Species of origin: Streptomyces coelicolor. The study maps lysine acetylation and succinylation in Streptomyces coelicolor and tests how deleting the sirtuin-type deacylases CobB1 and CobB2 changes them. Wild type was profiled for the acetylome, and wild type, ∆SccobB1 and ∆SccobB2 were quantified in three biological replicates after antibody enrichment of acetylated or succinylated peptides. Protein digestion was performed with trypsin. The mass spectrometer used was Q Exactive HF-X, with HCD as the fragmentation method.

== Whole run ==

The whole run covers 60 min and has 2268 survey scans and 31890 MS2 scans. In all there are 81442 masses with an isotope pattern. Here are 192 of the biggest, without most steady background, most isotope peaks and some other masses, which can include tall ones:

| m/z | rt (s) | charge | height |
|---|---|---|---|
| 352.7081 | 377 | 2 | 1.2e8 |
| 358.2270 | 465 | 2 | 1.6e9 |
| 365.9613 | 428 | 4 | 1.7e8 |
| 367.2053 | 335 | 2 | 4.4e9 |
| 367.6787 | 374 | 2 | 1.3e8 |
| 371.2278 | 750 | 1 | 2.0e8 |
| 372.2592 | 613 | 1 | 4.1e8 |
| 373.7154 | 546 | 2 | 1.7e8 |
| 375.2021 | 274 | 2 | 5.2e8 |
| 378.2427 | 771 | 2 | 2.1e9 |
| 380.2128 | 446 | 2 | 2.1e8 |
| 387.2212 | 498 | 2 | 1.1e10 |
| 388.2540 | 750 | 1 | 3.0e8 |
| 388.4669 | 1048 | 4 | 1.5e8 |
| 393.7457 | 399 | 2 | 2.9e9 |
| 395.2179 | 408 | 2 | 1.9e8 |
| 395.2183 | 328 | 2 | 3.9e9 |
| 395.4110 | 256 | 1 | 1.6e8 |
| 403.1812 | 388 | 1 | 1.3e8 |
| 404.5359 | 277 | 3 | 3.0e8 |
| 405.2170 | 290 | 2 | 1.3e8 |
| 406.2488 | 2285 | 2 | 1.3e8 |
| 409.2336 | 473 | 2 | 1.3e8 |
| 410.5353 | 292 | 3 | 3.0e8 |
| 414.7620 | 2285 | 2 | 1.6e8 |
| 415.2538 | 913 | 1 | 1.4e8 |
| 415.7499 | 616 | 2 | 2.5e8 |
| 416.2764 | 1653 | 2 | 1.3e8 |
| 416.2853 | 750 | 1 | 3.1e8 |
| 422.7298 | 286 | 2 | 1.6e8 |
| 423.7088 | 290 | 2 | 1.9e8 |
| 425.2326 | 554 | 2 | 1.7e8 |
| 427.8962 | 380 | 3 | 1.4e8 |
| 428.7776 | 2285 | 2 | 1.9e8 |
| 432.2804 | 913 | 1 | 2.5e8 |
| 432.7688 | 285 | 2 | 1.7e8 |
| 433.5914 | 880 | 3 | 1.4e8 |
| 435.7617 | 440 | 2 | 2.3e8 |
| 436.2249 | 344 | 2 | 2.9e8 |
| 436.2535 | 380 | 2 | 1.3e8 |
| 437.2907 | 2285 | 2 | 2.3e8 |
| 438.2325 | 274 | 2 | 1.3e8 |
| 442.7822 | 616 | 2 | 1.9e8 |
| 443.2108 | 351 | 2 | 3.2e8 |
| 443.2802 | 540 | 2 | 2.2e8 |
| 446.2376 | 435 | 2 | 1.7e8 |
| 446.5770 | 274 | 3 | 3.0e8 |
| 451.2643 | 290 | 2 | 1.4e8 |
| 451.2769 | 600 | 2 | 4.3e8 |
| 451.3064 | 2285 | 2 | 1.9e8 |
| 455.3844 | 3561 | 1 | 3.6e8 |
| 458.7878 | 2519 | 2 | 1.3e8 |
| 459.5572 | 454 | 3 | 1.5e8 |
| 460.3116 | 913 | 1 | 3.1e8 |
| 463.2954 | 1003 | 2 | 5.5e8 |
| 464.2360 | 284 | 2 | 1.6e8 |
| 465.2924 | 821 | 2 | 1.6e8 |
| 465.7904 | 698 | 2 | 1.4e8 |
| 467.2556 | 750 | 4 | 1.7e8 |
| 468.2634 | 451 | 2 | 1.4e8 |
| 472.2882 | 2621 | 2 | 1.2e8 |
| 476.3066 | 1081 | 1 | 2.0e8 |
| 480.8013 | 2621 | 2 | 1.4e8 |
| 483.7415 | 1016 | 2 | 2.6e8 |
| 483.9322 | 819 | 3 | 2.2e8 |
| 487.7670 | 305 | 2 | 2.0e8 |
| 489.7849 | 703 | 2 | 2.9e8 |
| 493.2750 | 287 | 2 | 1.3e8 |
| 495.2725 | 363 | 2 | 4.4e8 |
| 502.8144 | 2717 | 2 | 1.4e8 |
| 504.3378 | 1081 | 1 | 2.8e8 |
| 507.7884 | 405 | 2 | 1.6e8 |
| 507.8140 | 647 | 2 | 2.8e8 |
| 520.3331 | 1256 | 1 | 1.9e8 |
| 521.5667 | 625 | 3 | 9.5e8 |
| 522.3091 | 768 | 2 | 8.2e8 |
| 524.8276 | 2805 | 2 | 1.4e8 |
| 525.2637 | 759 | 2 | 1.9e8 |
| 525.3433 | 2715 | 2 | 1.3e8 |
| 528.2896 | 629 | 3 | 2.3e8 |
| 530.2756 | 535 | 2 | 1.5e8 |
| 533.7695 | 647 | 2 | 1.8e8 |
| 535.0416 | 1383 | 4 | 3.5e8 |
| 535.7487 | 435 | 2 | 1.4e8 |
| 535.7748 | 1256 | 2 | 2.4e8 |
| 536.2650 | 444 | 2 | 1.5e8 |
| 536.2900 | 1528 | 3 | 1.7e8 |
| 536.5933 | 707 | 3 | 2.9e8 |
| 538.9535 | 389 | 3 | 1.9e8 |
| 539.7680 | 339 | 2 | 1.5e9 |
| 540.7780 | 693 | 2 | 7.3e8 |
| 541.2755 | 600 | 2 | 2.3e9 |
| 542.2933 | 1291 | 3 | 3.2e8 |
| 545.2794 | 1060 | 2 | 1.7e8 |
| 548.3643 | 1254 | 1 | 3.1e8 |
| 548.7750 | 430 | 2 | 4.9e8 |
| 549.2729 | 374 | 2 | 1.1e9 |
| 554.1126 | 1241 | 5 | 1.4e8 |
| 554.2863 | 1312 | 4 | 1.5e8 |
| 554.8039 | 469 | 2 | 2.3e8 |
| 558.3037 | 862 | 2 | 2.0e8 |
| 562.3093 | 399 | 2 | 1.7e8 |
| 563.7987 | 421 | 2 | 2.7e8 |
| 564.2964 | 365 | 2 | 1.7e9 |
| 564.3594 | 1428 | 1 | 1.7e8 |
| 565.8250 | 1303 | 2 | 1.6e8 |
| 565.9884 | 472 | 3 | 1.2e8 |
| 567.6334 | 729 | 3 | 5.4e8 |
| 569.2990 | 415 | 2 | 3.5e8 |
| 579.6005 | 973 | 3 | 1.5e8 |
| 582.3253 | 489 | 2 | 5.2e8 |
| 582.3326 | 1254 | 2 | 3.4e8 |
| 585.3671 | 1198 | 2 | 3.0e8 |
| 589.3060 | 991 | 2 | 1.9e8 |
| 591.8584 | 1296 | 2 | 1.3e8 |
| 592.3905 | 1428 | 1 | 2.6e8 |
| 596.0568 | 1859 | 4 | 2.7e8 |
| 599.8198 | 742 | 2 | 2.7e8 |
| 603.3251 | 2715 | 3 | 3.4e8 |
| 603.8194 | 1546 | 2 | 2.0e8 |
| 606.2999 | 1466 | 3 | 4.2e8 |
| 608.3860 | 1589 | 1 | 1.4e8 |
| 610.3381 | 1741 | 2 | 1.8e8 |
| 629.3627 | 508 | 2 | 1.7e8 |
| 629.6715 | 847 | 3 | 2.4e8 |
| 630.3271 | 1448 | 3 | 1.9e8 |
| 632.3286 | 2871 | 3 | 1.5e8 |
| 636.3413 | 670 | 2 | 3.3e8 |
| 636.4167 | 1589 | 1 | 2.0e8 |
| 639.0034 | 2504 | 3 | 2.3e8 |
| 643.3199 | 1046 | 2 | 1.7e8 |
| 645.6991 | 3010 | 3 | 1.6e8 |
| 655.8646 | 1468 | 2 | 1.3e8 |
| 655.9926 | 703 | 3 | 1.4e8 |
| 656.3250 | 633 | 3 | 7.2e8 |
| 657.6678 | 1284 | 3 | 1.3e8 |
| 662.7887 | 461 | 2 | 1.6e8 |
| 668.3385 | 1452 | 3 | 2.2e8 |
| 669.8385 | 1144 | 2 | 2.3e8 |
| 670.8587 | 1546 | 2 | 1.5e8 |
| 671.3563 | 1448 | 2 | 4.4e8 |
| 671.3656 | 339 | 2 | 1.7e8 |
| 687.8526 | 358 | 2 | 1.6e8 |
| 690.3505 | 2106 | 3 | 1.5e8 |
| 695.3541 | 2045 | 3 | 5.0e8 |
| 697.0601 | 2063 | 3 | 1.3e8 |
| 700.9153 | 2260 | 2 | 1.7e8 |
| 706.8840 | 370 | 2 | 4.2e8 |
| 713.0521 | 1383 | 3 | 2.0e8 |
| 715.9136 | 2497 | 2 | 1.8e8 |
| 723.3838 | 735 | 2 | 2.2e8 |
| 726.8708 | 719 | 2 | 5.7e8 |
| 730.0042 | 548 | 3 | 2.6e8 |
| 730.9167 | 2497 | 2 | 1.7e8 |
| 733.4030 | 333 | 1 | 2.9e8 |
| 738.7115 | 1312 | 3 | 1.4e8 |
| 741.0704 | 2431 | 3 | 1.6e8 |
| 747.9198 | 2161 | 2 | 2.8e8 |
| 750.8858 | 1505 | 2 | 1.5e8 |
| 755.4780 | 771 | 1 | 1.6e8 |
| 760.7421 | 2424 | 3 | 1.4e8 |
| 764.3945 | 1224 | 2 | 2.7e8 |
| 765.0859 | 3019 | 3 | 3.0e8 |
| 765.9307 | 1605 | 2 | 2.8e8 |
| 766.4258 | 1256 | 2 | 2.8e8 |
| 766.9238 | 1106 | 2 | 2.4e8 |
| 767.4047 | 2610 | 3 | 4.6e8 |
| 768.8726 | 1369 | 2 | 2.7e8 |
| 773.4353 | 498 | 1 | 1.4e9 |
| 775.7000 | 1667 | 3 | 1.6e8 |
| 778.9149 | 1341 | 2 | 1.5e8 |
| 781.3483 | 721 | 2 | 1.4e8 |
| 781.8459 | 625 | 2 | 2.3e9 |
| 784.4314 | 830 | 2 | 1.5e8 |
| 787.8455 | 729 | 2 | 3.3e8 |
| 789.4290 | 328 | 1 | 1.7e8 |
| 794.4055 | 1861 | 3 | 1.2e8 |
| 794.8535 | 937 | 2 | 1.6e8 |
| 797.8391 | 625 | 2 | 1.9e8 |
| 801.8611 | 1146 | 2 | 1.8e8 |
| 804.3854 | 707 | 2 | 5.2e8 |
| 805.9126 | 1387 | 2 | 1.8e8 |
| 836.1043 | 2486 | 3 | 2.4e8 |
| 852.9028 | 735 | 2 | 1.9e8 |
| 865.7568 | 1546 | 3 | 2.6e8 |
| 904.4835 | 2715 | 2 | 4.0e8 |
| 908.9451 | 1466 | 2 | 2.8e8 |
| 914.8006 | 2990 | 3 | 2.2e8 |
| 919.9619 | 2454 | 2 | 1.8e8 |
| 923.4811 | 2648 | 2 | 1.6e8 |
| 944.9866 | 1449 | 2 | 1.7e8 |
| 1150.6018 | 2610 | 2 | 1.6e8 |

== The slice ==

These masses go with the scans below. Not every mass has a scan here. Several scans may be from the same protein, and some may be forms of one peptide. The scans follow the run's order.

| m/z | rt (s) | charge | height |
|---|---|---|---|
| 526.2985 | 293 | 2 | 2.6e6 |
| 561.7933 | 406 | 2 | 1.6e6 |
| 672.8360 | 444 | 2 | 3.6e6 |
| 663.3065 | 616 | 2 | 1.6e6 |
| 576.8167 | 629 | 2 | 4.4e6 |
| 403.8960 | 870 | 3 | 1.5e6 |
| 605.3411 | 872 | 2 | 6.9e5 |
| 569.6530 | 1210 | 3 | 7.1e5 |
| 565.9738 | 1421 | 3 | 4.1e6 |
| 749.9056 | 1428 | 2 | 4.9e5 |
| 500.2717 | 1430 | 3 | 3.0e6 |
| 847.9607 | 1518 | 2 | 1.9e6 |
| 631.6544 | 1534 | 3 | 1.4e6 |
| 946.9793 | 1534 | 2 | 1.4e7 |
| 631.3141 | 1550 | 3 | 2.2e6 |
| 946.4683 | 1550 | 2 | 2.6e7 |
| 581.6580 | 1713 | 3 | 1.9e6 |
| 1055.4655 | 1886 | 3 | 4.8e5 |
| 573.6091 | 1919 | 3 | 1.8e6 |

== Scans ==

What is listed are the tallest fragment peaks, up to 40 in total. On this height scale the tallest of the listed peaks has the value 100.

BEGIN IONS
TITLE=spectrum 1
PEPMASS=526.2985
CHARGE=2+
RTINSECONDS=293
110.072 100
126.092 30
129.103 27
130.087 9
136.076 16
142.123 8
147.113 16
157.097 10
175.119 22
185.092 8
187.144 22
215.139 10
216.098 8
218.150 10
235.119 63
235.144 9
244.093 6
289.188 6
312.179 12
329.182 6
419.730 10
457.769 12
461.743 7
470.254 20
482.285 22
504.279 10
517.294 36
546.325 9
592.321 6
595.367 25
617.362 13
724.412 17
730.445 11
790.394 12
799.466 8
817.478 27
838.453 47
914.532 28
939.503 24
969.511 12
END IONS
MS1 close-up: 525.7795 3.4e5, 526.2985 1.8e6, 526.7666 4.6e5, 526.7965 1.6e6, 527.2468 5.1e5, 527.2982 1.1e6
Peak annotations:
147.113  y1
218.150  y2
289.188  y3
546.325  y5
617.362  y6
730.445  y7
817.478  y8
914.532  y9
457.769  y9^2
235.119  b2
129.103  y1-H2O
130.087  y1-NH3
799.466  y8-H2O
517.294  prec-H2O^2
157.097  internal PS-CO
185.092  internal PS
329.182  internal ASK[Acetyl]
110.072  Imm-H
126.092  Imm-K(ac)-NH3
Peptide: HPSIASK[Acetyl]AAK, probability 0.99
Source protein: Large ribosomal subunit protein uL23 (rplW, Q9L0D8)

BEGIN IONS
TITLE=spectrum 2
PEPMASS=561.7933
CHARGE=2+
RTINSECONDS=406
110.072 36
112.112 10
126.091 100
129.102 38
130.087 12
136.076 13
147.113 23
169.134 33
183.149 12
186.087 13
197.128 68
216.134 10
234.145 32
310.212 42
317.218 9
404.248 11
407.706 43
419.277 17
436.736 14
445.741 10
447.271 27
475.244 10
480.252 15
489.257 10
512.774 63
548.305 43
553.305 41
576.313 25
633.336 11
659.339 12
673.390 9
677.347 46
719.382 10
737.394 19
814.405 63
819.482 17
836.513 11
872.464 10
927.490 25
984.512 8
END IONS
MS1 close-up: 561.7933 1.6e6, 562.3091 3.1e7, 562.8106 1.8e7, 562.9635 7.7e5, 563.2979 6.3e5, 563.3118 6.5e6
Peak annotations:
147.113  y1
317.218  y2
673.390  y6
186.087  b2
129.102  y1-H2O
130.087  y1-NH3
126.091  Imm-K(ac)-NH3
136.076  Imm-Y
Peptide: ANYTAADVK[Acetyl]K, probability 0.90
Source protein: Elongation factor Ts (tsf, O31213)

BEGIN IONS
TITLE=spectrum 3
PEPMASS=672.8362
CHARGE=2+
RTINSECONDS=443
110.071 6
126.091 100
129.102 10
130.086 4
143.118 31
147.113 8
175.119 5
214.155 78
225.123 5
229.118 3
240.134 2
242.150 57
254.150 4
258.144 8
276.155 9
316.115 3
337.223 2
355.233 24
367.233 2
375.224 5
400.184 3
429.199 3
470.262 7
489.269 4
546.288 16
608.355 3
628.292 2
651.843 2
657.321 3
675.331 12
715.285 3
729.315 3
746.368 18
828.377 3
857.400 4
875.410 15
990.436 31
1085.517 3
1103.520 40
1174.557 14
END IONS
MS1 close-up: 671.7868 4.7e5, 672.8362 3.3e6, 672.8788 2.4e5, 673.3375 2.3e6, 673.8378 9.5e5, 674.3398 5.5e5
Peak annotations:
147.113  y1
276.155  y2
375.224  y3
489.269  y4
546.288  y5
675.331  y6
746.368  y7
875.410  y8
990.436  y9
1103.520  y10
1174.557  y11
242.150  b2
355.233  b3
470.262  b4
129.102  y1-H2O
130.086  y1-NH3
258.144  y2-H2O
657.321  y6-H2O
857.400  y8-H2O
429.199  y8-H2O^2
1085.517  y10-H2O
225.123  b2-NH3
337.223  b3-H2O
143.118  a1
214.155  a2
229.118  internal LD
316.115  internal DEA
400.184  internal EGNV
126.091  Imm-K(ac)-NH3
Peptide: K[Acetyl]ALDEAEGNVEK, probability 0.99
Source protein: Elongation factor Ts (tsf, O31213)

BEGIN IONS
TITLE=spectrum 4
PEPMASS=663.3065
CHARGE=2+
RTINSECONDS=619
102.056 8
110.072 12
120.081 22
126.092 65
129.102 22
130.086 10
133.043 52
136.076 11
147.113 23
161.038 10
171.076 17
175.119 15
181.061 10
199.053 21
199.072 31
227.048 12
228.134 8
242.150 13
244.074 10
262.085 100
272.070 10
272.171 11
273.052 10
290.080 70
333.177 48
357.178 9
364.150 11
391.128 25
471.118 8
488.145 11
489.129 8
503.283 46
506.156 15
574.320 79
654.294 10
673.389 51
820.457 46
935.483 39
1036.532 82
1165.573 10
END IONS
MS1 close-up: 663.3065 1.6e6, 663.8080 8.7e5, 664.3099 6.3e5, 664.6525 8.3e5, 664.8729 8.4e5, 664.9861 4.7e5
Peak annotations:
147.113  y1
333.177  y3
503.283  y4
574.320  y5
673.389  y6
820.457  y7
935.483  y8
1036.532  y9
1165.573  y10
290.080  b2
391.128  b3
506.156  b4
129.102  y1-H2O
130.086  y1-NH3
272.070  b2-H2O
488.145  b4-H2O
133.043  a1
262.085  a2
654.294  prec-H2O^2
228.134  internal K[Acetyl]G
242.150  internal AK[Acetyl]
357.178  internal K[Acetyl]GE
364.150  internal TDF
102.056  Imm-E
120.081  Imm-F
126.092  Imm-K(ac)-NH3
Peptide: C[Carbamidomethyl]ETDFVAK[Acetyl]GEK, probability 0.99
Source protein: Elongation factor Ts (tsf, O31213)

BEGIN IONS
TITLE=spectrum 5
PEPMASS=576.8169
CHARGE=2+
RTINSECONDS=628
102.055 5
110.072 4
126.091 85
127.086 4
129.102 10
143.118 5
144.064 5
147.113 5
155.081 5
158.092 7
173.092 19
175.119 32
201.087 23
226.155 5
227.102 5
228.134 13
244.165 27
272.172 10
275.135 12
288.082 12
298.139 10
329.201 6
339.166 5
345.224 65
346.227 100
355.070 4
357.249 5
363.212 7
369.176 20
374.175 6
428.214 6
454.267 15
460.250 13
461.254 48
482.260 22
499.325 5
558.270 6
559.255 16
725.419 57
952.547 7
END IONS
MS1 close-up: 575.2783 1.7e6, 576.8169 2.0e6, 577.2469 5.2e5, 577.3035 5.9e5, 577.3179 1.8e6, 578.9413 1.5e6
Peak annotations:
147.113  y1
244.165  y2
357.249  y3
499.325  y5
725.419  y7
363.212  y7^2
952.547  y9
201.087  b2
428.214  b4
129.102  y1-H2O
226.155  y2-H2O
173.092  a2
298.139  internal PEA
369.176  internal PEAA
482.260  internal PEAAL
102.055  Imm-E
126.091  Imm-K(ac)-NH3
143.118  Imm-K(ac)
Peptide: AEGK[Acetyl]PEAALPK, probability 0.99
Source protein: Elongation factor Ts (tsf, O31213)

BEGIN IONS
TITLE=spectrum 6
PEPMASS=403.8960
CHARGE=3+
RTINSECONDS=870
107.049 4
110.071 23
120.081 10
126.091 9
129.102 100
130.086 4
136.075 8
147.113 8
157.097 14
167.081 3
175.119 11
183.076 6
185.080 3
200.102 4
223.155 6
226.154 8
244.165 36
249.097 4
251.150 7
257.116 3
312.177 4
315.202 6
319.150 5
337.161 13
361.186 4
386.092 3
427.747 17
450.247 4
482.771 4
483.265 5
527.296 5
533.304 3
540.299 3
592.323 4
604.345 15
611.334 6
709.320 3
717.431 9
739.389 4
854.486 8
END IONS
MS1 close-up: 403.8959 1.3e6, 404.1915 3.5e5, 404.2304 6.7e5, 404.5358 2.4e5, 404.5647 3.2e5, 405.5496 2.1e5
Peak annotations:
147.113  y1
244.165  y2
315.202  y3
533.304  y5
604.345  y6
717.431  y7
854.486  y8
427.747  y8^2
527.296  y10^2
157.097  b2
130.086  y1-NH3
226.154  y2-H2O
483.265  y9-NH3^2
129.102  a2
200.102  internal AQ
223.155  internal HI-CO
251.150  internal HI
337.161  internal AQH
361.186  internal AAFA
450.247  internal AQHI
110.071  Imm-H
120.081  Imm-F
Peptide: GVAQHIAAFAPK, probability 0.99
Source protein: Elongation factor Ts (tsf, O31213)

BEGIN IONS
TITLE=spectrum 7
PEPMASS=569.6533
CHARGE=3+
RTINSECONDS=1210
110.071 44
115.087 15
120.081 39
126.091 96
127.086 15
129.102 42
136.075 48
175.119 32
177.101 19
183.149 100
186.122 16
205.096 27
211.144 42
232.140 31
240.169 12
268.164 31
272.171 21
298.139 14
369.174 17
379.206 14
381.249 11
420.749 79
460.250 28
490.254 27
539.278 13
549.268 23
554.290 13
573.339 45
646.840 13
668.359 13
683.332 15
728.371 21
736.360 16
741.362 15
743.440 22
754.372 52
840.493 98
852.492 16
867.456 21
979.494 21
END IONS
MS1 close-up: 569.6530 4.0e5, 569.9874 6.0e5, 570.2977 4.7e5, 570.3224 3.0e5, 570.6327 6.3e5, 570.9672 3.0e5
Peak annotations:
175.119  y1
232.140  y2
460.250  y4
573.339  y5
743.440  y6
840.493  y7
420.749  y7^2
683.332  b7
754.372  b8
867.456  b9
369.174  b4-NH3
298.139  b6-NH3^2
736.360  b8-H2O
381.249  internal LPK[Acetyl]
126.091  Imm-K(ac)-NH3
Peptide: AEGKPEAALPK[Acetyl]IVEGR, probability 0.99
Source protein: Elongation factor Ts (tsf, O31213)

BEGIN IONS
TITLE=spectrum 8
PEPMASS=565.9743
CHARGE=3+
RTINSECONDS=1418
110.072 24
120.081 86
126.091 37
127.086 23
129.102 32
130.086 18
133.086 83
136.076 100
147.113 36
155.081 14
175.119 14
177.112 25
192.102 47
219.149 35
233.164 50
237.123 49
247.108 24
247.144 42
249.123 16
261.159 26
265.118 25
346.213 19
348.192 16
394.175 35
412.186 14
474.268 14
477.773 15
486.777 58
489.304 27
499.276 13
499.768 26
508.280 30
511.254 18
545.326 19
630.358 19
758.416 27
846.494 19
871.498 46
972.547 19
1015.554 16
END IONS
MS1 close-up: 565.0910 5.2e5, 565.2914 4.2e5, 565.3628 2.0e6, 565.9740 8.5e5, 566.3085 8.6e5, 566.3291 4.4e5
Peak annotations:
147.113  y1
489.304  y4
1015.554  y9
508.280  y9^2
265.118  b2
412.186  b3
511.254  b4
129.102  y1-H2O
130.086  y1-NH3
499.276  y9-H2O^2
499.768  y9-NH3^2
758.416  y14-NH3^2
247.108  b2-H2O
394.175  b3-H2O
237.123  a2
127.086  internal PG-CO
155.081  internal PG
219.149  internal FV-CO
247.144  internal FV
249.123  internal TF
346.213  internal FVV
348.192  internal TFV
120.081  Imm-F
136.076  Imm-Y
Peptide: YTFVVAPGSNK[Carbamyl]TQIK, probability 0.35
Source protein: Large ribosomal subunit protein uL23 (rplW, Q9L0D8), if the peptide is right

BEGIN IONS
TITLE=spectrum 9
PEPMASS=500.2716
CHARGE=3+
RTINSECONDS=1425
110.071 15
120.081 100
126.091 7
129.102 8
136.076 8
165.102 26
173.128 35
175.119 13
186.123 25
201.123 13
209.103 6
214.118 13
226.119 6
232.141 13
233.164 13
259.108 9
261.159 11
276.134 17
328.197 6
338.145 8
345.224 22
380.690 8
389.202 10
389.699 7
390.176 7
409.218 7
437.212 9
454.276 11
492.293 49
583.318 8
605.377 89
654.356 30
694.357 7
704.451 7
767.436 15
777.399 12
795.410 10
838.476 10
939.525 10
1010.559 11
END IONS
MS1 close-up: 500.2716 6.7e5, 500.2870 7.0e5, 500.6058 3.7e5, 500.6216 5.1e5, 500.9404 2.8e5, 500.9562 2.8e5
Peak annotations:
454.276  y4
583.318  y5
654.356  y6
767.436  y7
838.476  y8
939.525  y9
1010.559  y10
276.134  b2
390.176  b3
129.102  y1-H2O
201.123  y2-NH3
259.108  b2-NH3
338.145  internal AEH
437.212  internal AEHV
110.071  Imm-H
120.081  Imm-F
Peptide: FQNVATAIAEHVAK, probability 0.99
Source protein: Elongation factor Ts (tsf, O31213)

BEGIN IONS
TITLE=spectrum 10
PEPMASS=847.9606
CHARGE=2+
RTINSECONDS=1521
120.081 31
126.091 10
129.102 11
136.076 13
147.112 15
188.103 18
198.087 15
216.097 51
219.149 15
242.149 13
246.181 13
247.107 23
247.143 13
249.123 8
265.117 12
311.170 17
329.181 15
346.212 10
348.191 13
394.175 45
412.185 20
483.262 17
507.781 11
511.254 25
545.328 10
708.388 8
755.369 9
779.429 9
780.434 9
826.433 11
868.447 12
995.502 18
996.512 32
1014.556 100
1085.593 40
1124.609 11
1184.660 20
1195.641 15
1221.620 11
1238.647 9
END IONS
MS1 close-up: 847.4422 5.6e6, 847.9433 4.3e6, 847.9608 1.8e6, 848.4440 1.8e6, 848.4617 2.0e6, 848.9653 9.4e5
Peak annotations:
147.112  y1
1014.556  y9
507.781  y9^2
1085.593  y10
1184.660  y11
265.117  b2
412.185  b3
511.254  b4
129.102  y1-H2O
247.107  b2-H2O
394.175  b3-H2O
483.262  a4
219.149  internal FV-CO
242.149  internal QI
247.143  internal FV
249.123  internal TF
346.212  internal FVV
348.191  internal TFV
120.081  Imm-F
126.091  Imm-K(ac)-NH3
136.076  Imm-Y
Peptide: YTFVVAPGSNK[Acetyl]TQIK, probability 0.90
Source protein: Large ribosomal subunit protein uL23 (rplW, Q9L0D8)

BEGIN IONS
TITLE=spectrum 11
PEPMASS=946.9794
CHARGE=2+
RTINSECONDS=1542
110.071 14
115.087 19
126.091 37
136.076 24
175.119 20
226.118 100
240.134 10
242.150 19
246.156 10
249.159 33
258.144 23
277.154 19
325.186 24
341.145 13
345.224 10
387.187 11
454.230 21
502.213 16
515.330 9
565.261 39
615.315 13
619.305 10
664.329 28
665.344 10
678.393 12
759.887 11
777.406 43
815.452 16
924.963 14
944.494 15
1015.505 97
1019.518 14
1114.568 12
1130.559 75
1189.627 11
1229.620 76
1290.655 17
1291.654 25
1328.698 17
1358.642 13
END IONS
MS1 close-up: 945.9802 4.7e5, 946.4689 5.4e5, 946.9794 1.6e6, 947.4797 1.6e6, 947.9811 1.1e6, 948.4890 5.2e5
Peak annotations:
175.119  y1
619.305  y5
1015.505  y9
1114.568  y10
1358.642  y12
277.154  b2
249.159  a2
387.187  internal SK[Acetyl]E
502.213  internal SK[Acetyl]ED
126.091  Imm-K(ac)-NH3
136.076  Imm-Y
Peptide: YLSK[Acetyl]EDVPAEVVESER selected as M+1, probability 0.85
Source protein: Elongation factor Ts (tsf, O31213)

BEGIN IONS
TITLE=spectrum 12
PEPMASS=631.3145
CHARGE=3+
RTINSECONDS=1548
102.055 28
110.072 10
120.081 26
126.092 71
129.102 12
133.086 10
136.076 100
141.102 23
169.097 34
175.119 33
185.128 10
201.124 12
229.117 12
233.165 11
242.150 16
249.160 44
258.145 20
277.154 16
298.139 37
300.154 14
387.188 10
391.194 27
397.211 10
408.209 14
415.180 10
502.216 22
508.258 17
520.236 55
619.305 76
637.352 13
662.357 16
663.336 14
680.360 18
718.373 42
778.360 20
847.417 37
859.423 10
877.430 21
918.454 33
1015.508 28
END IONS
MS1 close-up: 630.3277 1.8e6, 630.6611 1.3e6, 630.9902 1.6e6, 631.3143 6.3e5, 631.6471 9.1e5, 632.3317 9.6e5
Peak annotations:
175.119  y1
391.194  y3
520.236  y4
619.305  y5
718.373  y6
847.417  y7
918.454  y8
1015.508  y9
508.258  y9^2
277.154  b2
663.336  b5
778.360  b6
877.430  b7
249.160  a2
141.102  internal PA-CO
169.097  internal PA
201.124  internal LS
229.117  internal EV
258.145  internal SK[Acetyl]
298.139  internal PAE
300.154  internal K[Acetyl]E
387.188  internal SK[Acetyl]E
397.211  internal VPAE
415.180  internal K[Acetyl]ED
502.216  internal SK[Acetyl]ED
102.055  Imm-E
126.092  Imm-K(ac)-NH3
136.076  Imm-Y
Peptide: YLSK[Acetyl]EDVPAEVVESER, probability 0.99
Source protein: Elongation factor Ts (tsf, O31213)

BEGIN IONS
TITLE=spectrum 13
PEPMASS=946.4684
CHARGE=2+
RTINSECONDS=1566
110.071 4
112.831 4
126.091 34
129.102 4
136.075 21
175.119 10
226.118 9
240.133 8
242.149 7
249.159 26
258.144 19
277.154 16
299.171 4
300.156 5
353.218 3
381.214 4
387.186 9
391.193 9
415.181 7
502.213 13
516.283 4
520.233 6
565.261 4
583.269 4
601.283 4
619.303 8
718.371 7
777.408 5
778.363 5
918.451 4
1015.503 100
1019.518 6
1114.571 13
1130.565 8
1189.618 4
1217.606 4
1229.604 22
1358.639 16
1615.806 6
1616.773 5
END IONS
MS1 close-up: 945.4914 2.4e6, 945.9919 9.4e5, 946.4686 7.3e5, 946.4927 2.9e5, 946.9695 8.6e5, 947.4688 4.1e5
Same neutral mass as scan 12, at another charge and at about the same time. Recurring here: that scan's b6, y1, y3, y4, y5, y6, y8 and y9.
Peak annotations:
175.119  y1
391.193  y3
520.233  y4
619.303  y5
718.371  y6
918.451  y8
1015.503  y9
1114.571  y10
1229.604  y11
1358.639  y12
277.154  b2
778.363  b6
516.283  b4-H2O
249.159  a2
240.133  internal SK[Acetyl]-H2O
258.144  internal SK[Acetyl]
300.156  internal K[Acetyl]E
387.186  internal SK[Acetyl]E
415.181  internal K[Acetyl]ED
502.213  internal SK[Acetyl]ED
126.091  Imm-K(ac)-NH3
136.075  Imm-Y
Peptide: YLSK[Acetyl]EDVPAEVVESER, probability 0.99
Source protein: Elongation factor Ts (tsf, O31213)

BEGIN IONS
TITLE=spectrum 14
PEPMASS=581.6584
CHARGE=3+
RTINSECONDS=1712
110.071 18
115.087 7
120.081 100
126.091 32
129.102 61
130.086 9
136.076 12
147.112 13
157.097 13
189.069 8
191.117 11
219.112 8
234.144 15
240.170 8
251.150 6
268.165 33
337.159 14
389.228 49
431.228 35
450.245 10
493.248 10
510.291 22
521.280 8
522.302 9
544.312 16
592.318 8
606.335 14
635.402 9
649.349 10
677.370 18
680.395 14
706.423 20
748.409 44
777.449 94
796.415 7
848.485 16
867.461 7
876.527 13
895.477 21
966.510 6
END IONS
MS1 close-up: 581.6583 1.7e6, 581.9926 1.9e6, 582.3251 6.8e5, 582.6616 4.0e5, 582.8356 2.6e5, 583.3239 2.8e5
Relative to scan 6, this peptide measures about 533.29 Da heavier. Recurring here: that scan's b2 and y1. Moved by the same mass: that scan's y2 to 777.449 (y6 here), y3 to 848.485 (y7 here).
Peak annotations:
147.112  y1
234.144  y2
510.291  y4
680.395  y5
777.449  y6
389.228  y6^2
848.485  y7
157.097  b2
493.248  b5
606.335  b6
677.370  b7
748.409  b8
895.477  b9
966.510  b10
130.086  y1-NH3
129.102  a2
191.117  internal AF-CO
219.112  internal AF
240.170  internal PK[Acetyl]-CO
251.150  internal HI
268.165  internal PK[Acetyl]
337.159  internal AQH
431.228  internal PK[Acetyl]Y
450.245  internal AQHI
544.312  internal PK[Acetyl]YL
110.071  Imm-H
120.081  Imm-F
126.091  Imm-K(ac)-NH3
136.076  Imm-Y
Peptide: GVAQHIAAFAPK[Acetyl]YLSK, probability 0.99
Source protein: Elongation factor Ts (tsf, O31213)

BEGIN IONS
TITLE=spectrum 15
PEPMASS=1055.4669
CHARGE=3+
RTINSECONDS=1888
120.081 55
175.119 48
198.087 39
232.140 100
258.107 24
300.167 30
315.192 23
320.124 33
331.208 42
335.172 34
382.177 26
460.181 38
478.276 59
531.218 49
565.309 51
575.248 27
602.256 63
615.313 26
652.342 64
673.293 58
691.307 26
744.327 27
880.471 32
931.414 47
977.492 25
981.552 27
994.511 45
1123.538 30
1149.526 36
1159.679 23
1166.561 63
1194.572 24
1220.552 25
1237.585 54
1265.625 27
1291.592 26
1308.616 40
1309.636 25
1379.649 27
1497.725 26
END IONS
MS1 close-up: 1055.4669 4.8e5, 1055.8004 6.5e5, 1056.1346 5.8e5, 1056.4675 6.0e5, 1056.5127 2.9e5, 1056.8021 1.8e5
Peak annotations: none
Peptide: not identified

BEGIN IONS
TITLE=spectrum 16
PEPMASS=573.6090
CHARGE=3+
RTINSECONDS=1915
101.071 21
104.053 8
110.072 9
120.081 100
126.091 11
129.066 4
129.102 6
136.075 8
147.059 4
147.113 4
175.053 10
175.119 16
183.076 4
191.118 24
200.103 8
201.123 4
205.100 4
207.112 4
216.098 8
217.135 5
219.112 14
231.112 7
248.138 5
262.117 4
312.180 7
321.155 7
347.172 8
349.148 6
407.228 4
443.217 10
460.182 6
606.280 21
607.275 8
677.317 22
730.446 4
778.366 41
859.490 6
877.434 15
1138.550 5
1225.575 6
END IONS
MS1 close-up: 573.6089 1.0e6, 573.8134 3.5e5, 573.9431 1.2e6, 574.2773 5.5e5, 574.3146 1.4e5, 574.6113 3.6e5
Peak annotations:
175.119  y1
312.180  y2
443.217  y3
606.280  y4
677.317  y5
778.366  y6
877.434  y7
1138.550  y10
1225.575  y11
219.112  b2
347.172  b3
191.118  a2
200.103  internal AQ
201.123  internal VT
262.117  internal GGF
349.148  internal FSGG
101.071  Imm-Q
104.053  Imm-M
110.072  Imm-H
120.081  Imm-F
136.075  Imm-Y
Peptide: FAQFSGGFVTAYMHR, probability 0.99
Source protein: Elongation factor Ts (tsf, O31213)

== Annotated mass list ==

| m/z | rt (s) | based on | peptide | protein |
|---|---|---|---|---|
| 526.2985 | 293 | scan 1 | HPSIASK[Acetyl]AAK | rplW |
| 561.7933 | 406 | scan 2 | ANYTAADVK[Acetyl]K | tsf |
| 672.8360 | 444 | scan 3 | K[Acetyl]ALDEAEGNVEK | tsf |
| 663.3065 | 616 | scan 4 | C[Carbamidomethyl]ETDFVAK[Acetyl]GEK | tsf |
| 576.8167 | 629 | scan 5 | AEGK[Acetyl]PEAALPK | tsf |
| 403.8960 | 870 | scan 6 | GVAQHIAAFAPK | tsf |
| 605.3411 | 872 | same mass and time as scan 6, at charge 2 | GVAQHIAAFAPK | tsf |
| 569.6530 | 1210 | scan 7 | AEGKPEAALPK[Acetyl]IVEGR | tsf |
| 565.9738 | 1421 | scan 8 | YTFVVAPGSNK[Carbamyl]TQIK (only a guess) | rplW, if the peptide is right |
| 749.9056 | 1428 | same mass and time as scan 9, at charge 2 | FQNVATAIAEHVAK | tsf |
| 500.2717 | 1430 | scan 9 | FQNVATAIAEHVAK | tsf |
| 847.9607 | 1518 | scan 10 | YTFVVAPGSNK[Acetyl]TQIK | rplW |
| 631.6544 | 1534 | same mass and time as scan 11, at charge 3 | YLSK[Acetyl]EDVPAEVVESER selected as M+1 | tsf |
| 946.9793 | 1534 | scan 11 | YLSK[Acetyl]EDVPAEVVESER selected as M+1 | tsf |
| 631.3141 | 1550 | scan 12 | YLSK[Acetyl]EDVPAEVVESER | tsf |
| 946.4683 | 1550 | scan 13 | YLSK[Acetyl]EDVPAEVVESER | tsf |
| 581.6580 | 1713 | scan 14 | GVAQHIAAFAPK[Acetyl]YLSK | tsf |
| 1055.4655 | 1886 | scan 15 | unlabelled | - |
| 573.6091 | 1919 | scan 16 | FAQFSGGFVTAYMHR | tsf |

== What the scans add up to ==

- Scans 1 and 10: 2 peptides of Large ribosomal subunit protein uL23 (rplW, Q9L0D8). These scans cover residues 5-14 and 68-82 of its 139 residues. Scan 8 may belong here too.
- Scans 2, 3, 4, 5, 6, 7, 9, 11, 12, 13, 14 and 16: 10 peptides of Elongation factor Ts (tsf, O31213). These scans cover residues 2-11, 25-36, 80-104, 144-158, 183-210 and 219-234 of its 278 residues.